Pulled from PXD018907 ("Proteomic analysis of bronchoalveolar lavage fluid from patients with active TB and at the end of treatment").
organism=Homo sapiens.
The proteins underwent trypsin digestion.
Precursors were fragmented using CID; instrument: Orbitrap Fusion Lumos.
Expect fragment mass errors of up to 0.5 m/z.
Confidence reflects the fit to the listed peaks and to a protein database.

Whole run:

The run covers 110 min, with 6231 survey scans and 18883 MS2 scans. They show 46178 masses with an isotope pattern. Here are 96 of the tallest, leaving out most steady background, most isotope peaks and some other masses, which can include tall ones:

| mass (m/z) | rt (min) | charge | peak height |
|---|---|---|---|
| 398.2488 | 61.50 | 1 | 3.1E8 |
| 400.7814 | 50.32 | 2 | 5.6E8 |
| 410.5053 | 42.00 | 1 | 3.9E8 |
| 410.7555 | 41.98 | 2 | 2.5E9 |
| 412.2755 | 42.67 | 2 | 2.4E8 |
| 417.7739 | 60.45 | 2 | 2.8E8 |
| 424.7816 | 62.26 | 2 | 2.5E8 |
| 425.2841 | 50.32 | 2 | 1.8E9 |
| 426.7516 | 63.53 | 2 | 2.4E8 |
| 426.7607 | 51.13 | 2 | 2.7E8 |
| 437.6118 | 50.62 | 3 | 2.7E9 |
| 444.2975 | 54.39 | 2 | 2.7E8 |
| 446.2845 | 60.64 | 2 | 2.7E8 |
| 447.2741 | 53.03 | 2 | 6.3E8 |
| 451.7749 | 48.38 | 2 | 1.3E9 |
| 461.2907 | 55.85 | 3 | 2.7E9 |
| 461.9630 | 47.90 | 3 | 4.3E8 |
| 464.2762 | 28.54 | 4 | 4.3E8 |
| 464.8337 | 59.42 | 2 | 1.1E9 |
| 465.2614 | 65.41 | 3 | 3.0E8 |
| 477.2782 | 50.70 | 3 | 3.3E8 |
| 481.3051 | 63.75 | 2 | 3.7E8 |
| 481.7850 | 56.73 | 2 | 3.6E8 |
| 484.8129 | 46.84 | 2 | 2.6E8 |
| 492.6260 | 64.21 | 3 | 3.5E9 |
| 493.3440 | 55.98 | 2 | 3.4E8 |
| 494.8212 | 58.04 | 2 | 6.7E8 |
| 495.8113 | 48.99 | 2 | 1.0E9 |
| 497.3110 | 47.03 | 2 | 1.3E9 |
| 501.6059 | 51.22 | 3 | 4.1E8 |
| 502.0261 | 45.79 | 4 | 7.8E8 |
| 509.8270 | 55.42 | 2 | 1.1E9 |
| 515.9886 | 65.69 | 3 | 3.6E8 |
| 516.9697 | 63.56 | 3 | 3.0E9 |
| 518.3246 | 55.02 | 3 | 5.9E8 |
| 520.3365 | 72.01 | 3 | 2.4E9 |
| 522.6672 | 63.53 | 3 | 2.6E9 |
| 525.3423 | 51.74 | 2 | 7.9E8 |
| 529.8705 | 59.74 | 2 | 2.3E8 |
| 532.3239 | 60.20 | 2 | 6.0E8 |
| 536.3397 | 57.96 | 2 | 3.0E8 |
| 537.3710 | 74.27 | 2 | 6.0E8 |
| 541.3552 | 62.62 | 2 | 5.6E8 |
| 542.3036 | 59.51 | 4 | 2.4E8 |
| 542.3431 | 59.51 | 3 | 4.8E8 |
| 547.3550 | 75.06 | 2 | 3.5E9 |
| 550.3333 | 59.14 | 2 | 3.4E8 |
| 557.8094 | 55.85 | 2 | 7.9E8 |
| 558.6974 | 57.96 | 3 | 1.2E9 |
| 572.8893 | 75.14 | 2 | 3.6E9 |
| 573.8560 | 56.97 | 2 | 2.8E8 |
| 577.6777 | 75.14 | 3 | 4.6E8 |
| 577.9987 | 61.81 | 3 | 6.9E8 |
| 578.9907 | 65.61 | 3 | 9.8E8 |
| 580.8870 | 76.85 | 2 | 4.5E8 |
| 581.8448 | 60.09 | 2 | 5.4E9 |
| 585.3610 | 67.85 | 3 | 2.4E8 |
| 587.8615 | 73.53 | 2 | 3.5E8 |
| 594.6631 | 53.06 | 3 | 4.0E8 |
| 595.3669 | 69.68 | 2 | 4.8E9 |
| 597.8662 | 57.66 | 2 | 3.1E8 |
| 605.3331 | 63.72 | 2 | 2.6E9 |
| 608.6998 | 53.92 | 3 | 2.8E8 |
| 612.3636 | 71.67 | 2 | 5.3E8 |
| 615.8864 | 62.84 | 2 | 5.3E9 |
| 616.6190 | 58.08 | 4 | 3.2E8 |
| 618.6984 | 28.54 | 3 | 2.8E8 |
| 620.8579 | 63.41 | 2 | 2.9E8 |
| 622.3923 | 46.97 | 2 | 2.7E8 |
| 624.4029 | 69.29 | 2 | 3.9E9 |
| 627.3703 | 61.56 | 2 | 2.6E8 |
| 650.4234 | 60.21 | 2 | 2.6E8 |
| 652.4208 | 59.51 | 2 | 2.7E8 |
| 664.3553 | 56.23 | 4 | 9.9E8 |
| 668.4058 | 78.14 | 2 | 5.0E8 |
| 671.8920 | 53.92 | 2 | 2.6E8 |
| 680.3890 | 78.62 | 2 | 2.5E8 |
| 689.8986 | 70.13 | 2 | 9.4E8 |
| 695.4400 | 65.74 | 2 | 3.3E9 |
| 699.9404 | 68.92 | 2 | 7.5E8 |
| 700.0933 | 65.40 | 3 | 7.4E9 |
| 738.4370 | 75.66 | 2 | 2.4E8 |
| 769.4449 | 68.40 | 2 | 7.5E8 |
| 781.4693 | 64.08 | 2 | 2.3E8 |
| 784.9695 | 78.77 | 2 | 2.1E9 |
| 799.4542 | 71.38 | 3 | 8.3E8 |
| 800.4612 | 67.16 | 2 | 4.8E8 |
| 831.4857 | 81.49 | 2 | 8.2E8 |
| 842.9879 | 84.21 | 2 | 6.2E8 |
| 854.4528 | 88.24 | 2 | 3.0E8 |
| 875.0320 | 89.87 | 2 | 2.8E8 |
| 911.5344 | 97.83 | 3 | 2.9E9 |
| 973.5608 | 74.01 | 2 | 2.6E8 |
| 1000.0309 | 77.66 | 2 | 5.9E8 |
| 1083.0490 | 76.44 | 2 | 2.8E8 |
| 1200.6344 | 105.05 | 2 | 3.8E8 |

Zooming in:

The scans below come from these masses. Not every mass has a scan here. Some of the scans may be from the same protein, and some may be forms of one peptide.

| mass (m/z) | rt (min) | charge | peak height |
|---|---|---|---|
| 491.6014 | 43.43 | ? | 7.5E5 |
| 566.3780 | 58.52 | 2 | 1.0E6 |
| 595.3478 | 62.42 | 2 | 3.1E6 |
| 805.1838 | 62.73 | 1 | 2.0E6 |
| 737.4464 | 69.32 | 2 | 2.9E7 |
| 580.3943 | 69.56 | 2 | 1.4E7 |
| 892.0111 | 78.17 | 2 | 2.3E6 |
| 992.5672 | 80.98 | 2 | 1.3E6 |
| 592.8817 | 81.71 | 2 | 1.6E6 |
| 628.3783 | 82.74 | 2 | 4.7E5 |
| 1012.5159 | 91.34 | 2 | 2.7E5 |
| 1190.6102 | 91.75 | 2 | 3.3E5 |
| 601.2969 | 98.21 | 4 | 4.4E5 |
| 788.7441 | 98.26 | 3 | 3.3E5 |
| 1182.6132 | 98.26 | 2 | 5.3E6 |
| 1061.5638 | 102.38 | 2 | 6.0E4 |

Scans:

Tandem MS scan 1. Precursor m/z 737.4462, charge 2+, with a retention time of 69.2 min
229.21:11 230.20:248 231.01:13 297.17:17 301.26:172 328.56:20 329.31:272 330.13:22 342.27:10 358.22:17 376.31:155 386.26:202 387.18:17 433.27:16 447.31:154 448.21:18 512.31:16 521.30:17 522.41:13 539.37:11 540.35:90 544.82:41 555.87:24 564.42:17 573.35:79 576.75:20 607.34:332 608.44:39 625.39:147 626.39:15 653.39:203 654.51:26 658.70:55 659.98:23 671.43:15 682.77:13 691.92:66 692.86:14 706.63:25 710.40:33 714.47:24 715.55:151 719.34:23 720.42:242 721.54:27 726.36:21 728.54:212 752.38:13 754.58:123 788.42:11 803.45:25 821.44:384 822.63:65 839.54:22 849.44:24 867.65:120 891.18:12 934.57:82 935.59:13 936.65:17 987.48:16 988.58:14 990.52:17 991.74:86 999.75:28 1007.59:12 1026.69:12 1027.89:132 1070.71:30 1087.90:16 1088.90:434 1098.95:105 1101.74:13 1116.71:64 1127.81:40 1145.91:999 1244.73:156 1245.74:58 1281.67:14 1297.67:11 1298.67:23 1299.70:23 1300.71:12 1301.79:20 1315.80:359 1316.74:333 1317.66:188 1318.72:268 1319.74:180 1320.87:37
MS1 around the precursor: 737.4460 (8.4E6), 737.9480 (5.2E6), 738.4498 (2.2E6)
What each peak is:
y1 +K[TMT6plex]	376.31
y2 +A	447.31
y3 +C[Carbamidomethyl]	607.34
y4 +L	720.42
y5 +T	821.44
y6 +L	934.57
y7 +G	991.74
y8 +P	1088.90
y8++	544.82
y9 +G	1145.91
y9++	573.35
b1 +[TMT6plex]-V	329.31
b2 +G	386.26
b4 +PG	540.35
b5 +L	653.39
b6 +T	754.58
b7 +L	867.65
y5-H2O	803.45
y9-H2O	1127.81
b7-H2O	849.44
a1	301.26
a5	625.39
a7	839.54
a8	999.75
prec-H2O++	728.54
b2 13C	387.18
y2 13C	448.21
y3 13C	608.44
b5 13C	654.51
y4 13C	721.54
y5 13C	822.63
y6 13C	935.59
Top hit: [TMT6plex]-VGPGLTLC[Carbamidomethyl]AK[TMT6plex], probability 0.99

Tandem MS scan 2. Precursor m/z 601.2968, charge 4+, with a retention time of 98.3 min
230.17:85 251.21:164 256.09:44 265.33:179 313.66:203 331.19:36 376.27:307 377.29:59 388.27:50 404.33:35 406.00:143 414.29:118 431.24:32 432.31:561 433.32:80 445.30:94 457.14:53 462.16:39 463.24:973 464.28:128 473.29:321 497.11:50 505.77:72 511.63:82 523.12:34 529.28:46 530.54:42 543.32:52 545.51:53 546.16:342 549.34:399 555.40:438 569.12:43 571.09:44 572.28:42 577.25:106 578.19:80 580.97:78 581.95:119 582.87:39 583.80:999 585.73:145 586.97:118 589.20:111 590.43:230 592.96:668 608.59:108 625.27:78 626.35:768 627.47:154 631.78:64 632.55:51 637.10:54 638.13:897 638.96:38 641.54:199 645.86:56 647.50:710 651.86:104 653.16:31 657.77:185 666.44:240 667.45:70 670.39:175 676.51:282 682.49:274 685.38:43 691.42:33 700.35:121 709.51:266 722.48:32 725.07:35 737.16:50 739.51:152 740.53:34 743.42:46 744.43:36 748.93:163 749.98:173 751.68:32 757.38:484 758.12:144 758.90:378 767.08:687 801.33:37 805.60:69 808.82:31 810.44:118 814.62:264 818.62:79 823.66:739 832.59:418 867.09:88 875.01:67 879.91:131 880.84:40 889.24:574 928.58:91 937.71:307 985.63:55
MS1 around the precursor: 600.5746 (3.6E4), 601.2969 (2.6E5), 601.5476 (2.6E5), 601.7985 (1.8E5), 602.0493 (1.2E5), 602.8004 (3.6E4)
What each peak is:
y1 +K[TMT6plex]	376.27
y2 +S	463.24
y4 +LY	739.51
y8++	589.20
y10++ +SD[Cation:Ca]	709.51
y11++ +D	767.08
y12++ +L	823.66
y14++ +PM	937.71
b1 +[TMT6plex]-T	331.19
b2 +T	432.31
b3 +P	529.28
b5 +PM	757.38
b7 +LD	985.63
b12++	758.90
b13++ +F	832.59
y2-H2O	445.30
y10-H2O++	700.35
y14-H2O++	928.58
b2-H2O	414.29
b12-H2O++	749.98
a2	404.33
y3++ or b4++	313.66
y3 or b4	626.35
b14-H2O++ or y13-H2O++	879.91
y13++ or b14++	889.24
y1 13C	377.29
b2 13C	433.32
y2 13C	464.28
y4 13C	740.53
Top hit: [TMT6plex]-TTPPMLDSDGSFFLYSK[TMT6plex], carrying a calcium ion in place of two protons (+37.947 Da) at an undetermined site, probability 0.90

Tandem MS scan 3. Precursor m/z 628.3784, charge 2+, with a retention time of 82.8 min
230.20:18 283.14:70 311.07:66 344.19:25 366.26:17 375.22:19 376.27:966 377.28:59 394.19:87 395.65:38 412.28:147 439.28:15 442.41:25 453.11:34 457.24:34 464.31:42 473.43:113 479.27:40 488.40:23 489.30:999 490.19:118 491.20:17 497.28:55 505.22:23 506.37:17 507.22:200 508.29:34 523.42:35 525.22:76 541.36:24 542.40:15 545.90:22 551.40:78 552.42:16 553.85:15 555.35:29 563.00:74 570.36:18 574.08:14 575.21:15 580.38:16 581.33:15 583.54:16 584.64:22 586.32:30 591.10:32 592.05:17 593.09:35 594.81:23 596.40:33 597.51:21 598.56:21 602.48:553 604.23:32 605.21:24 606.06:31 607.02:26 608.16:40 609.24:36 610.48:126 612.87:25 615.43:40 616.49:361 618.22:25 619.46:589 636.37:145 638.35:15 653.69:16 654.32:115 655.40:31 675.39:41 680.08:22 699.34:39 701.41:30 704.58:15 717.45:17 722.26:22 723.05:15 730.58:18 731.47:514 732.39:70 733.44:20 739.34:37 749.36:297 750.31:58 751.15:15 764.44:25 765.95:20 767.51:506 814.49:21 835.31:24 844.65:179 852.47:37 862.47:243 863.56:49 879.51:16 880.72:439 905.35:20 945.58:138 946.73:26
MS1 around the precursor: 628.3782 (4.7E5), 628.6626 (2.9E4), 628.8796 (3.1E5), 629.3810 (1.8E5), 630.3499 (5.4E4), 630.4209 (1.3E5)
What each peak is:
y1 +K[TMT6plex]	376.27
y2 +L	489.30
y3 +I	602.48
y4 +E	731.47
y5 +I	844.65
y6 +T	945.58
y6++	473.43
b2 +FY	311.07
b3 +T	412.28
b4 +I	525.22
b5 +E	654.32
b6 +I	767.51
b7 +L	880.72
b3-H2O	394.19
b4-H2O	507.22
b5-H2O	636.37
b6-H2O	749.36
b7-H2O	862.47
a2	283.14
prec-H2O++	619.46
y1 13C	377.28
y2 13C	490.19
b4-H2O 13C	508.29
b5 13C	655.40
y4 13C	732.39
b6-H2O 13C	750.31
b7-H2O 13C	863.56
y6 13C	946.73
Top hit: FYTIEILK[TMT6plex], probability 0.99

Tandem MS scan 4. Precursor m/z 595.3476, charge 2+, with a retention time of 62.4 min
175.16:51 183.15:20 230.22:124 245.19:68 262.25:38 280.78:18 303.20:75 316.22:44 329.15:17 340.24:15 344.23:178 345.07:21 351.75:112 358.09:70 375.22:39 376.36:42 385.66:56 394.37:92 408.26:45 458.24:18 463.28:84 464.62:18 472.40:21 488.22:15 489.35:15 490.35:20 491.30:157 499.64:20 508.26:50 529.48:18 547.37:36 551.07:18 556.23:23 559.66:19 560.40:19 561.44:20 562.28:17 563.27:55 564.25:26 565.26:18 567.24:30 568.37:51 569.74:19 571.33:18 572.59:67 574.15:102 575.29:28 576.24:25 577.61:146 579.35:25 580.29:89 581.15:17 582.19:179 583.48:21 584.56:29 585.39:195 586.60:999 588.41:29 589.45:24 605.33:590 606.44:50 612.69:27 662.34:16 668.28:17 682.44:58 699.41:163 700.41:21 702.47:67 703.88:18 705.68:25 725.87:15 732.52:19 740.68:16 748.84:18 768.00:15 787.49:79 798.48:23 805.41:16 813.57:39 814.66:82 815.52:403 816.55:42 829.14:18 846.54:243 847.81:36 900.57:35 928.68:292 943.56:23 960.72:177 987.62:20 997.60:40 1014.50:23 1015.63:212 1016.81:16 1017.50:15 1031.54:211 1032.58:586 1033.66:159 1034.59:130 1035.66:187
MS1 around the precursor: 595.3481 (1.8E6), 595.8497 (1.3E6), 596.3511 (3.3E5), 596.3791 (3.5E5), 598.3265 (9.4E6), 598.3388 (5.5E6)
What each peak is:
y1 +R	175.16
y2 +S	262.25
y3 +I	375.22
y5 +PI	585.39
y6 +N	699.41
y7 +F	846.54
b1 +[TMT6plex]-N	344.23
b2 +F	491.30
b3 +N	605.33
b4 +P	702.47
b5 +I	815.52
b6 +I	928.68
b7 +S	1015.63
y5-NH3	568.37
y6-NH3	682.44
b3-NH3	588.41
b5-NH3	798.48
b7-H2O	997.60
a1	316.22
a2	463.28
a5	787.49
a6	900.57
a7	987.62
prec-H2O++	586.60
b3 13C	606.44
y6 13C	700.41
b5 13C	816.55
b7 13C	1016.81
Top hit: [TMT6plex]-NFNPIISR, probability 0.99

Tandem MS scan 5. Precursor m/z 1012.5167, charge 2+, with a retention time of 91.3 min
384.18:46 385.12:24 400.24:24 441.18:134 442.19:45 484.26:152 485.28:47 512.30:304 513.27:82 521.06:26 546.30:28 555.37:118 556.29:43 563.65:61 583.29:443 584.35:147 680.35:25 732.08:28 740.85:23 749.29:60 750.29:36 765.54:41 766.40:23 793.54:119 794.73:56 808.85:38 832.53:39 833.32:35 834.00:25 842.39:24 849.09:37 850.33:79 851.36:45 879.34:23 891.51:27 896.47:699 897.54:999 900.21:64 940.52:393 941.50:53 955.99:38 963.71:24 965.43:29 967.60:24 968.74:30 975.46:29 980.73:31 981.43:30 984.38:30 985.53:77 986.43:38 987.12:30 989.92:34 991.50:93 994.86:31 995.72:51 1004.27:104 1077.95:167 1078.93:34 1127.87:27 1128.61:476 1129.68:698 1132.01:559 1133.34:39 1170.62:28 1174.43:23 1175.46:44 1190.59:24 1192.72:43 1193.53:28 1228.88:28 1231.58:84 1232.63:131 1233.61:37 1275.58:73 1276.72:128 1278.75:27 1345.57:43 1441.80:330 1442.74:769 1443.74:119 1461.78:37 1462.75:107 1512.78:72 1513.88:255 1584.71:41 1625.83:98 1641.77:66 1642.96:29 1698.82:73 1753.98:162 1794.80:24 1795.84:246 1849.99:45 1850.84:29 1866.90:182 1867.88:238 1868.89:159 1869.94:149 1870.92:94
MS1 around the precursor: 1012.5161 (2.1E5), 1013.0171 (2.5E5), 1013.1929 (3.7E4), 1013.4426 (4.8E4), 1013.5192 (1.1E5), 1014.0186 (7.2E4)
What each peak is:
y3 +QPR	400.24
y5 +WY	749.29
y6 +F	896.47
y8 +YD	1174.43
y9 +G	1231.58
y11 +PL	1441.80
y12 +A	1512.78
b2 +[TMT6plex]-PG	384.18
b3 +G	441.18
b4 +A	512.30
b5 +A	583.29
b6 +P	680.35
b7 +L	793.54
b10 +GYD	1128.61
b11 +F	1275.58
b12 +W	1461.78
b15 +YQP	1849.99
y4-NH3	546.30
y6-NH3	879.34
b8-H2O	832.53
a4	484.26
a5	555.37
a7	765.54
b3 13C	442.19
b4 13C	513.27
b5 13C	584.35
y5 13C	750.29
b7 13C	794.73
b15 13C	1850.84
Top hit: [TMT6plex]-PGGAAPLGYDFWYQPR, probability 0.99

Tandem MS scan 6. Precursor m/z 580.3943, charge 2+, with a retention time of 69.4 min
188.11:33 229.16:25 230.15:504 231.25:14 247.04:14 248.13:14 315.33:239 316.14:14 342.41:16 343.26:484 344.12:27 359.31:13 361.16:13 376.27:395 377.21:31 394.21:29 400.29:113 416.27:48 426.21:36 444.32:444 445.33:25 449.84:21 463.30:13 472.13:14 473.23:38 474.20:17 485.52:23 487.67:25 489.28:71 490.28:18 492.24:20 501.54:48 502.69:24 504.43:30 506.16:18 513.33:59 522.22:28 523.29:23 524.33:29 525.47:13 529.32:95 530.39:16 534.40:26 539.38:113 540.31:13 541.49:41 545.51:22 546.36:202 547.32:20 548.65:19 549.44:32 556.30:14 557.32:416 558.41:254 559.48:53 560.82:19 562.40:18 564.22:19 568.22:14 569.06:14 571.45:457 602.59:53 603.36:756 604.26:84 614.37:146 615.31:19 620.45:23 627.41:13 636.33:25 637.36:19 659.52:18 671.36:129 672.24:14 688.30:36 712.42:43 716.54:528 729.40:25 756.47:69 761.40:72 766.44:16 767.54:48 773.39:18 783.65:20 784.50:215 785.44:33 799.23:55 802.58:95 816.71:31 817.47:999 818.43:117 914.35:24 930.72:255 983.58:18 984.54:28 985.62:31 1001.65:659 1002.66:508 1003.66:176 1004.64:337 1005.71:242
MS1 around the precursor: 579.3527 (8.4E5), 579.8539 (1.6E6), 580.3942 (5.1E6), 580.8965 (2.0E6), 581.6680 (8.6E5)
What each peak is:
y1 +K[TMT6plex]	376.27
y2 +I	489.28
y3 +G	546.36
y4 +G	603.36
y5 +I	716.54
y6 +T	817.47
b1 +[TMT6plex]-L	343.26
b2 +T	444.32
b3 +I	557.32
b4 +G	614.37
b5 +G	671.36
b6 +I	784.50
y6-H2O++	400.29
b2-H2O	426.21
b3-H2O	539.38
a1	315.33
a2	416.27
a6	756.47
a3 or y3-NH3	529.32
prec-H2O++	571.45
y1 13C	377.21
b2 13C	445.33
y2 13C	490.28
b3-H2O 13C	540.31
y3 13C	547.32
y4 13C	604.26
b4 13C	615.31
b5 13C	672.24
b6 13C	785.44
y6 13C	818.43
Top hit: [TMT6plex]-LTIGGIK[TMT6plex], probability 0.99

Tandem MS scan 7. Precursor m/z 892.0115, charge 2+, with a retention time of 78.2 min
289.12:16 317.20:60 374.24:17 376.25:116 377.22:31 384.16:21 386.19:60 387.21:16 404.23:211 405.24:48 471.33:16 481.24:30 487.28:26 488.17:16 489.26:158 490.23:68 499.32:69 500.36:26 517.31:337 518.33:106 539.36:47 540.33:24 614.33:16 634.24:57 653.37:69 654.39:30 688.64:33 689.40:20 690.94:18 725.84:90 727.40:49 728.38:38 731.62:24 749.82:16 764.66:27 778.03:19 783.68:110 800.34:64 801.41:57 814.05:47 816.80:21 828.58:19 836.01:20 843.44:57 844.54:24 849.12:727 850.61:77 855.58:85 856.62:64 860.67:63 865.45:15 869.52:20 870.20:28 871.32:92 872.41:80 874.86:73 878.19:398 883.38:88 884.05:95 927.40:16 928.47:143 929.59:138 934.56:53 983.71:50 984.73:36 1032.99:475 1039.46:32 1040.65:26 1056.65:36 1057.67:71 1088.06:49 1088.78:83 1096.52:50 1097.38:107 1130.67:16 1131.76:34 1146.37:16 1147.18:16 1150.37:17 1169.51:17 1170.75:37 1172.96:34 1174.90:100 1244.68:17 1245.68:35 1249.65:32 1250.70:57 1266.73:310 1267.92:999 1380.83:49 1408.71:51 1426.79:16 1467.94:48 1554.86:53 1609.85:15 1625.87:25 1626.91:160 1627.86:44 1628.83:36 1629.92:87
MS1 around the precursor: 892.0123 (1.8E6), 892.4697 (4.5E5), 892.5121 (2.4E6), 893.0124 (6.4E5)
What each peak is:
y2 +YK[TMT6plex]	539.36
y3 +N	653.37
y4 +F	800.34
y5 +A	871.32
y6 +G	928.47
y7 +Q	1056.65
y9 +PL	1266.73
b1 +[TMT6plex]-S	317.20
b2 +S	404.23
b3 +I	517.31
b4 +P	614.33
b5 +L	727.40
b6 +Q	855.58
b9 +GAF	1130.67
b10 +N	1244.68
y7-NH3	1039.46
y9-NH3	1249.65
b2-H2O	386.19
b3-H2O	499.32
a3	489.26
y1 or a2	376.25
b2-H2O 13C	387.21
b2 13C	405.24
b3-H2O 13C	500.36
b3 13C	518.33
y3 13C	654.39
y7-NH3 13C	1040.65
Top hit: [TMT6plex]-SSIPLQGAFNYK[TMT6plex], probability 0.99

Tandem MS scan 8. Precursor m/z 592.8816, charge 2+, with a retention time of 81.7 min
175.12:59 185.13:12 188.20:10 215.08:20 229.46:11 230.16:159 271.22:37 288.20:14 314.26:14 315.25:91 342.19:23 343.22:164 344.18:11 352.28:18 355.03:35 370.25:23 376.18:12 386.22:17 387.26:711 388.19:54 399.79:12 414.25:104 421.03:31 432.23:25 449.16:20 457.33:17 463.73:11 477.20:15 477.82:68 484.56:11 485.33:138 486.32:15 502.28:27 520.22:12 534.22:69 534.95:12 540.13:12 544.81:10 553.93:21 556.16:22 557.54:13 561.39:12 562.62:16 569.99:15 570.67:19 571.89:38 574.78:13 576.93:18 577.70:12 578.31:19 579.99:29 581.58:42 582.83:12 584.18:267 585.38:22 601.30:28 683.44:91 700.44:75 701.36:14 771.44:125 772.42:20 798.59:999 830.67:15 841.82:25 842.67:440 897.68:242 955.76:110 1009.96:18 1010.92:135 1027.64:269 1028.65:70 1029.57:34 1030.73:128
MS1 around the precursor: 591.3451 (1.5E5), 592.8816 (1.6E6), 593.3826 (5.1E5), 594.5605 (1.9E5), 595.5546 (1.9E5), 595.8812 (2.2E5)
What each peak is:
y1 +R	175.12
y3 +VI	387.26
y4 +D	502.28
y5 +V	601.30
y6 +V	700.44
y7 +A	771.44
y8 +A	842.67
b1 +[TMT6plex]-I	343.22
b2 +A	414.25
b3 +A	485.33
b5 +VV	683.44
b6 +D	798.59
b7 +V	897.68
y2-NH3	271.22
y3-NH3	370.25
a1	315.25
prec-H2O++	584.18
y3 13C	388.19
b3 13C	486.32
y6 13C	701.36
y7 13C	772.42
Top hit: [TMT6plex]-IAAVVDVIR, probability 0.99

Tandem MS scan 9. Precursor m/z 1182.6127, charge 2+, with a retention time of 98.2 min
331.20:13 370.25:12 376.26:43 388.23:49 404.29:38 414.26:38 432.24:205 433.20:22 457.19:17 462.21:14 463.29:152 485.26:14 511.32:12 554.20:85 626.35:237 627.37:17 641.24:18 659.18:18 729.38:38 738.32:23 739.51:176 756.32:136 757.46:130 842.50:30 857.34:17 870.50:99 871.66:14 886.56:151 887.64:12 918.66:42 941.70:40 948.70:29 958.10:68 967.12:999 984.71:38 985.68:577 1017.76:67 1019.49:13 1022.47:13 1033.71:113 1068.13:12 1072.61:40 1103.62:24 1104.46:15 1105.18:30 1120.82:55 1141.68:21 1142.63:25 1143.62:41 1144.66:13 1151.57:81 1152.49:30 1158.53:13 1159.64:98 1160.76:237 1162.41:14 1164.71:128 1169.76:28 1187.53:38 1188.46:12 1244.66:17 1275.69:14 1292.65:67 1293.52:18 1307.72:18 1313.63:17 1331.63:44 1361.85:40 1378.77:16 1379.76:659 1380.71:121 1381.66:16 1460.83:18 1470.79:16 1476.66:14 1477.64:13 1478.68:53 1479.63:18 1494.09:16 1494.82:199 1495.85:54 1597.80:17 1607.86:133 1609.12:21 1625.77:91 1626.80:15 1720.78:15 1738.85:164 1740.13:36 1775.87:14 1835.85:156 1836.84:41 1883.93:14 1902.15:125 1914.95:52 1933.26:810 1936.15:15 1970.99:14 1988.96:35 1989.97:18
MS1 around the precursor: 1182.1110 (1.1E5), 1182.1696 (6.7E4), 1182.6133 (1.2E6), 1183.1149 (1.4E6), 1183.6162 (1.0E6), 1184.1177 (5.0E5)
Against scan 2, the neutral mass is about 37.95 Da lighter. The peaks in common include scan 2's b2, b5, b7, y1, y2 and y4. Moved by the same mass, divided by the ion's charge: that scan's y14++ to 918.66.
What each peak is:
y1 +K[TMT6plex]	376.26
y2 +S	463.29
y4 +LY	739.51
y5 +F	886.56
y6 +F	1033.71
y7 +S	1120.82
y9 +DG	1292.65
y10 +S	1379.76
y11 +D	1494.82
y12 +L	1607.86
y14 +PM	1835.85
y14++	918.66
y15++ +P	967.12
y16++ +T	1017.76
b2 +[TMT6plex]-TT	432.24
b5 +PPM	757.46
b6 +L	870.50
b7 +D	985.68
b8 +S	1072.61
b9 +D	1187.53
b10 +G	1244.66
b11 +S	1331.63
b12 +F	1478.68
b13 +F	1625.77
b16 +LYS	1988.96
y7-NH3	1103.62
y10-H2O	1361.85
y15-H2O	1914.95
y15-H2O++	958.10
b2-H2O	414.26
a2	404.29
a5	729.38
a6	842.50
y3 or b4	626.35
y8-H2O or a9	1159.64
y13 or b14	1738.85
b2 13C	433.20
b6 13C	871.66
y5 13C	887.64
y7-NH3 13C	1104.46
b9 13C	1188.46
y9 13C	1293.52
y10 13C	1380.71
b12 13C	1479.63
y11 13C	1495.85
b13 13C	1626.80
y14 13C	1836.84
b16 13C	1989.97
Top hit: [TMT6plex]-TTPPMLDSDGSFFLYSK[TMT6plex], probability 0.99

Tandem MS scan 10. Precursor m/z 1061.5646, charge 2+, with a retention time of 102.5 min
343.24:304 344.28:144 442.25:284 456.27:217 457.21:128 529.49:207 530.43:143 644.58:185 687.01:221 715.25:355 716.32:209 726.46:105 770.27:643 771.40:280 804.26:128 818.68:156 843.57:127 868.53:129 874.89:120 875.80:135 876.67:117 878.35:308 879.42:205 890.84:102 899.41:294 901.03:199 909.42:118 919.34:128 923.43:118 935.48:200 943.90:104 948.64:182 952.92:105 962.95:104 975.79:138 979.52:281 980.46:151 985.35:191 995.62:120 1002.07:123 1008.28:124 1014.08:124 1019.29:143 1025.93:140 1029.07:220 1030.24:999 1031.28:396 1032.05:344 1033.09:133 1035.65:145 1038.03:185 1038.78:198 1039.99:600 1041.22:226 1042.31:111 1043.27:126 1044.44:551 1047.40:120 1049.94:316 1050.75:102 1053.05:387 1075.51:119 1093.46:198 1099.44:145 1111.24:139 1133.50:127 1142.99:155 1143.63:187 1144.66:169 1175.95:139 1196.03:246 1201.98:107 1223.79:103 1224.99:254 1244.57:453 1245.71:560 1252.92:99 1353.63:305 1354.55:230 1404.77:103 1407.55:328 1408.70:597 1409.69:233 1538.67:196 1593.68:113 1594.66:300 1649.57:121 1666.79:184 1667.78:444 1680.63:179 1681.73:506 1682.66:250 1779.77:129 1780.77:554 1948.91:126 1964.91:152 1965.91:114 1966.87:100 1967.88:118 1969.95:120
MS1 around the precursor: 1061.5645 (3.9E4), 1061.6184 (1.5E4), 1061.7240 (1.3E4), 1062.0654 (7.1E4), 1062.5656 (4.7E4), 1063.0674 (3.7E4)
What each peak is:
y4	456.27
y7 +GQE	770.27
y8 +E	899.41
y9 +M	1030.24
y10 +L	1143.63
y11 +T	1244.57
y12 +Y	1407.55
y13 +W	1593.68
y14 +S	1680.63
y15 +V	1779.77
b1 +[TMT6plex]-L	343.24
b2 +V	442.25
b3 +S	529.49
b4 +W	715.25
b5 +Y	878.35
b6 +T	979.52
b12	1666.79
b4 13C	716.32
y7 13C	771.40
b5 13C	879.42
b6 13C	980.46
y9 13C	1031.28
y10 13C	1144.66
Top hit: [TMT6plex]-LVSWYTLMEGQEPIAR, probability 0.99

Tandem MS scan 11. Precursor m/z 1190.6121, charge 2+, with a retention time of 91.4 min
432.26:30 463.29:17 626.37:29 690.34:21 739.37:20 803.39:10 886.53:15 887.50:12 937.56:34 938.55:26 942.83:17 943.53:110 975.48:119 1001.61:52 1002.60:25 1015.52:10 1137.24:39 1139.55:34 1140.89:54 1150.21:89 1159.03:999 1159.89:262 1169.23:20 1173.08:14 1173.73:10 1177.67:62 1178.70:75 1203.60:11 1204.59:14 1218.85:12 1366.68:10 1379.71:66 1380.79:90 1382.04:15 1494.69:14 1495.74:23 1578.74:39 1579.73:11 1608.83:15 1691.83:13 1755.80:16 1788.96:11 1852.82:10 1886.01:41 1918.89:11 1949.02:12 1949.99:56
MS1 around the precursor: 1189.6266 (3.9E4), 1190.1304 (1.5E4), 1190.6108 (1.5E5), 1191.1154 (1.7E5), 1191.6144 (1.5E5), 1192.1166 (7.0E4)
Compared with scan 9, the neutral mass is about 16.00 Da heavier. Shared peaks include scan 9's b2, y2, y4 and y10. Shifted by that mass: that scan's b7 to 1001.61, b9 to 1203.60.
What each peak is:
y2 +SK[TMT6plex]	463.29
y4 +LY	739.37
y8	1177.67
y10 +SD	1379.71
y10++	690.34
b2 +[TMT6plex]-TT	432.26
b7	1001.61
b9 +SD	1203.60
b7 13C	1002.60
Top hit: [TMT6plex]-TTPPM[Oxidation]LDSDGSFFLYSK[TMT6plex], probability 0.99

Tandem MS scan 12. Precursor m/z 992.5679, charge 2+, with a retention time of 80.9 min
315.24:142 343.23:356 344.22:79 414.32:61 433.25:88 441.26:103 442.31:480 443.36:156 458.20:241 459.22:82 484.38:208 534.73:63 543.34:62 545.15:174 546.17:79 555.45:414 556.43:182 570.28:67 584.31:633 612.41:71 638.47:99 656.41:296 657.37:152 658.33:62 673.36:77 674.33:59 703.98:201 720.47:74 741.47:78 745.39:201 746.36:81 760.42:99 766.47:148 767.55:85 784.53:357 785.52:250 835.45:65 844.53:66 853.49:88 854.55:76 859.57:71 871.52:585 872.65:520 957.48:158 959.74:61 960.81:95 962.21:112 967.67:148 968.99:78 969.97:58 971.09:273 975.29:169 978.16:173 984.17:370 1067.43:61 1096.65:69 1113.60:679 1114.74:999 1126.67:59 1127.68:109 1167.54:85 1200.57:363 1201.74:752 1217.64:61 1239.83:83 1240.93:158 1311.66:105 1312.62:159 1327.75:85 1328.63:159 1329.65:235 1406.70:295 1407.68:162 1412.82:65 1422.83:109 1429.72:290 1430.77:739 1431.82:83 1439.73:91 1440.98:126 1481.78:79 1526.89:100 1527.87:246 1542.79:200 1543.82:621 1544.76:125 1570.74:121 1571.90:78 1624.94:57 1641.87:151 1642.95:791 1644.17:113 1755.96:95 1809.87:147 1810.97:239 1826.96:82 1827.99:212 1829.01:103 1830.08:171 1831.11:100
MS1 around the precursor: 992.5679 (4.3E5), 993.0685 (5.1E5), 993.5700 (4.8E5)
What each peak is:
y4	458.20
y5 +S	545.15
y6 +L	658.33
y7 +S	745.39
y11	1113.60
y12 +S	1200.57
y13 +Q	1328.63
y14 +T	1429.72
y15 +L	1542.79
y16 +V	1641.87
b1 +[TMT6plex]-I	343.23
b2 +V	442.31
b3 +L	555.45
b4 +T	656.41
b5 +Q	784.53
b6 +S	871.52
b9 +PGT	1126.67
b10 +L	1239.83
b12 +SL	1439.73
b13 +S	1526.89
b16 +PGE	1809.87
y4-NH3	441.26
y11-NH3	1096.65
y13-NH3	1311.66
y14-NH3	1412.82
y16-NH3	1624.94
b4-H2O	638.47
b5-H2O	766.47
b6-H2O	853.49
b12-NH3	1422.83
a1	315.24
a2	414.32
b2 13C	443.36
y4 13C	459.22
y5 13C	546.17
b3 13C	556.43
b4 13C	657.37
y7 13C	746.36
Top hit: [TMT6plex]-IVLTQSPGTLSLSPGER, probability 0.99

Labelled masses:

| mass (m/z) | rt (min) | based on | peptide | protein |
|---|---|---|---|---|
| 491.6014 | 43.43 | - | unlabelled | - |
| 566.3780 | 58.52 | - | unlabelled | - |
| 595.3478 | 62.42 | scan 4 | [TMT6plex]-NFNPIISR | NQO1 |
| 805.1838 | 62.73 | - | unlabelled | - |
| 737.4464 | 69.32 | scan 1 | [TMT6plex]-VGPGLTLC[Carbamidomethyl]AK[TMT6plex] | NAPSA |
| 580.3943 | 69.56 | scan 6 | [TMT6plex]-LTIGGIK[TMT6plex] | NAPSA |
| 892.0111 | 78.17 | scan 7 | [TMT6plex]-SSIPLQGAFNYK[TMT6plex] | PIP |
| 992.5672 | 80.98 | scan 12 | [TMT6plex]-IVLTQSPGTLSLSPGER | IGKV3-20 |
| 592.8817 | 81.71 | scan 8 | [TMT6plex]-IAAVVDVIR | PIP |
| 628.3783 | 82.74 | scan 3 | FYTIEILK[TMT6plex] | PIP |
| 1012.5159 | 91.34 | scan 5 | [TMT6plex]-PGGAAPLGYDFWYQPR | SELENBP1 |
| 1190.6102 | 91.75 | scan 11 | [TMT6plex]-TTPPM[Oxidation]LDSDGSFFLYSK[TMT6plex] | IGHG2 (or a close relative) |
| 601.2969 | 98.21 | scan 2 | [TMT6plex]-TTPPMLDSDGSFFLYSK[TMT6plex], carrying a calcium ion in place of two protons (+37.947 Da) at an undetermined site | IGHG2 (or a close relative) |
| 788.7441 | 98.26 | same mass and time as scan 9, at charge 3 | [TMT6plex]-TTPPMLDSDGSFFLYSK[TMT6plex] | IGHG2 (or a close relative) |
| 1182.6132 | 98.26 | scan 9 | [TMT6plex]-TTPPMLDSDGSFFLYSK[TMT6plex] | IGHG2 (or a close relative) |
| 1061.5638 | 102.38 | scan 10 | [TMT6plex]-LVSWYTLMEGQEPIAR | USP15 |

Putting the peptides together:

- Scans 1 and 6: 2 peptides of Napsin-A (NAPSA, O96009). These scans cover residues 155-161 and 267-276 of its 420 residues.
- Scans 3, 7 and 8: 3 peptides of Prolactin-inducible protein (PIP, P12273). These scans cover residues 74-85, 110-118 and 137-144 of its 146 residues.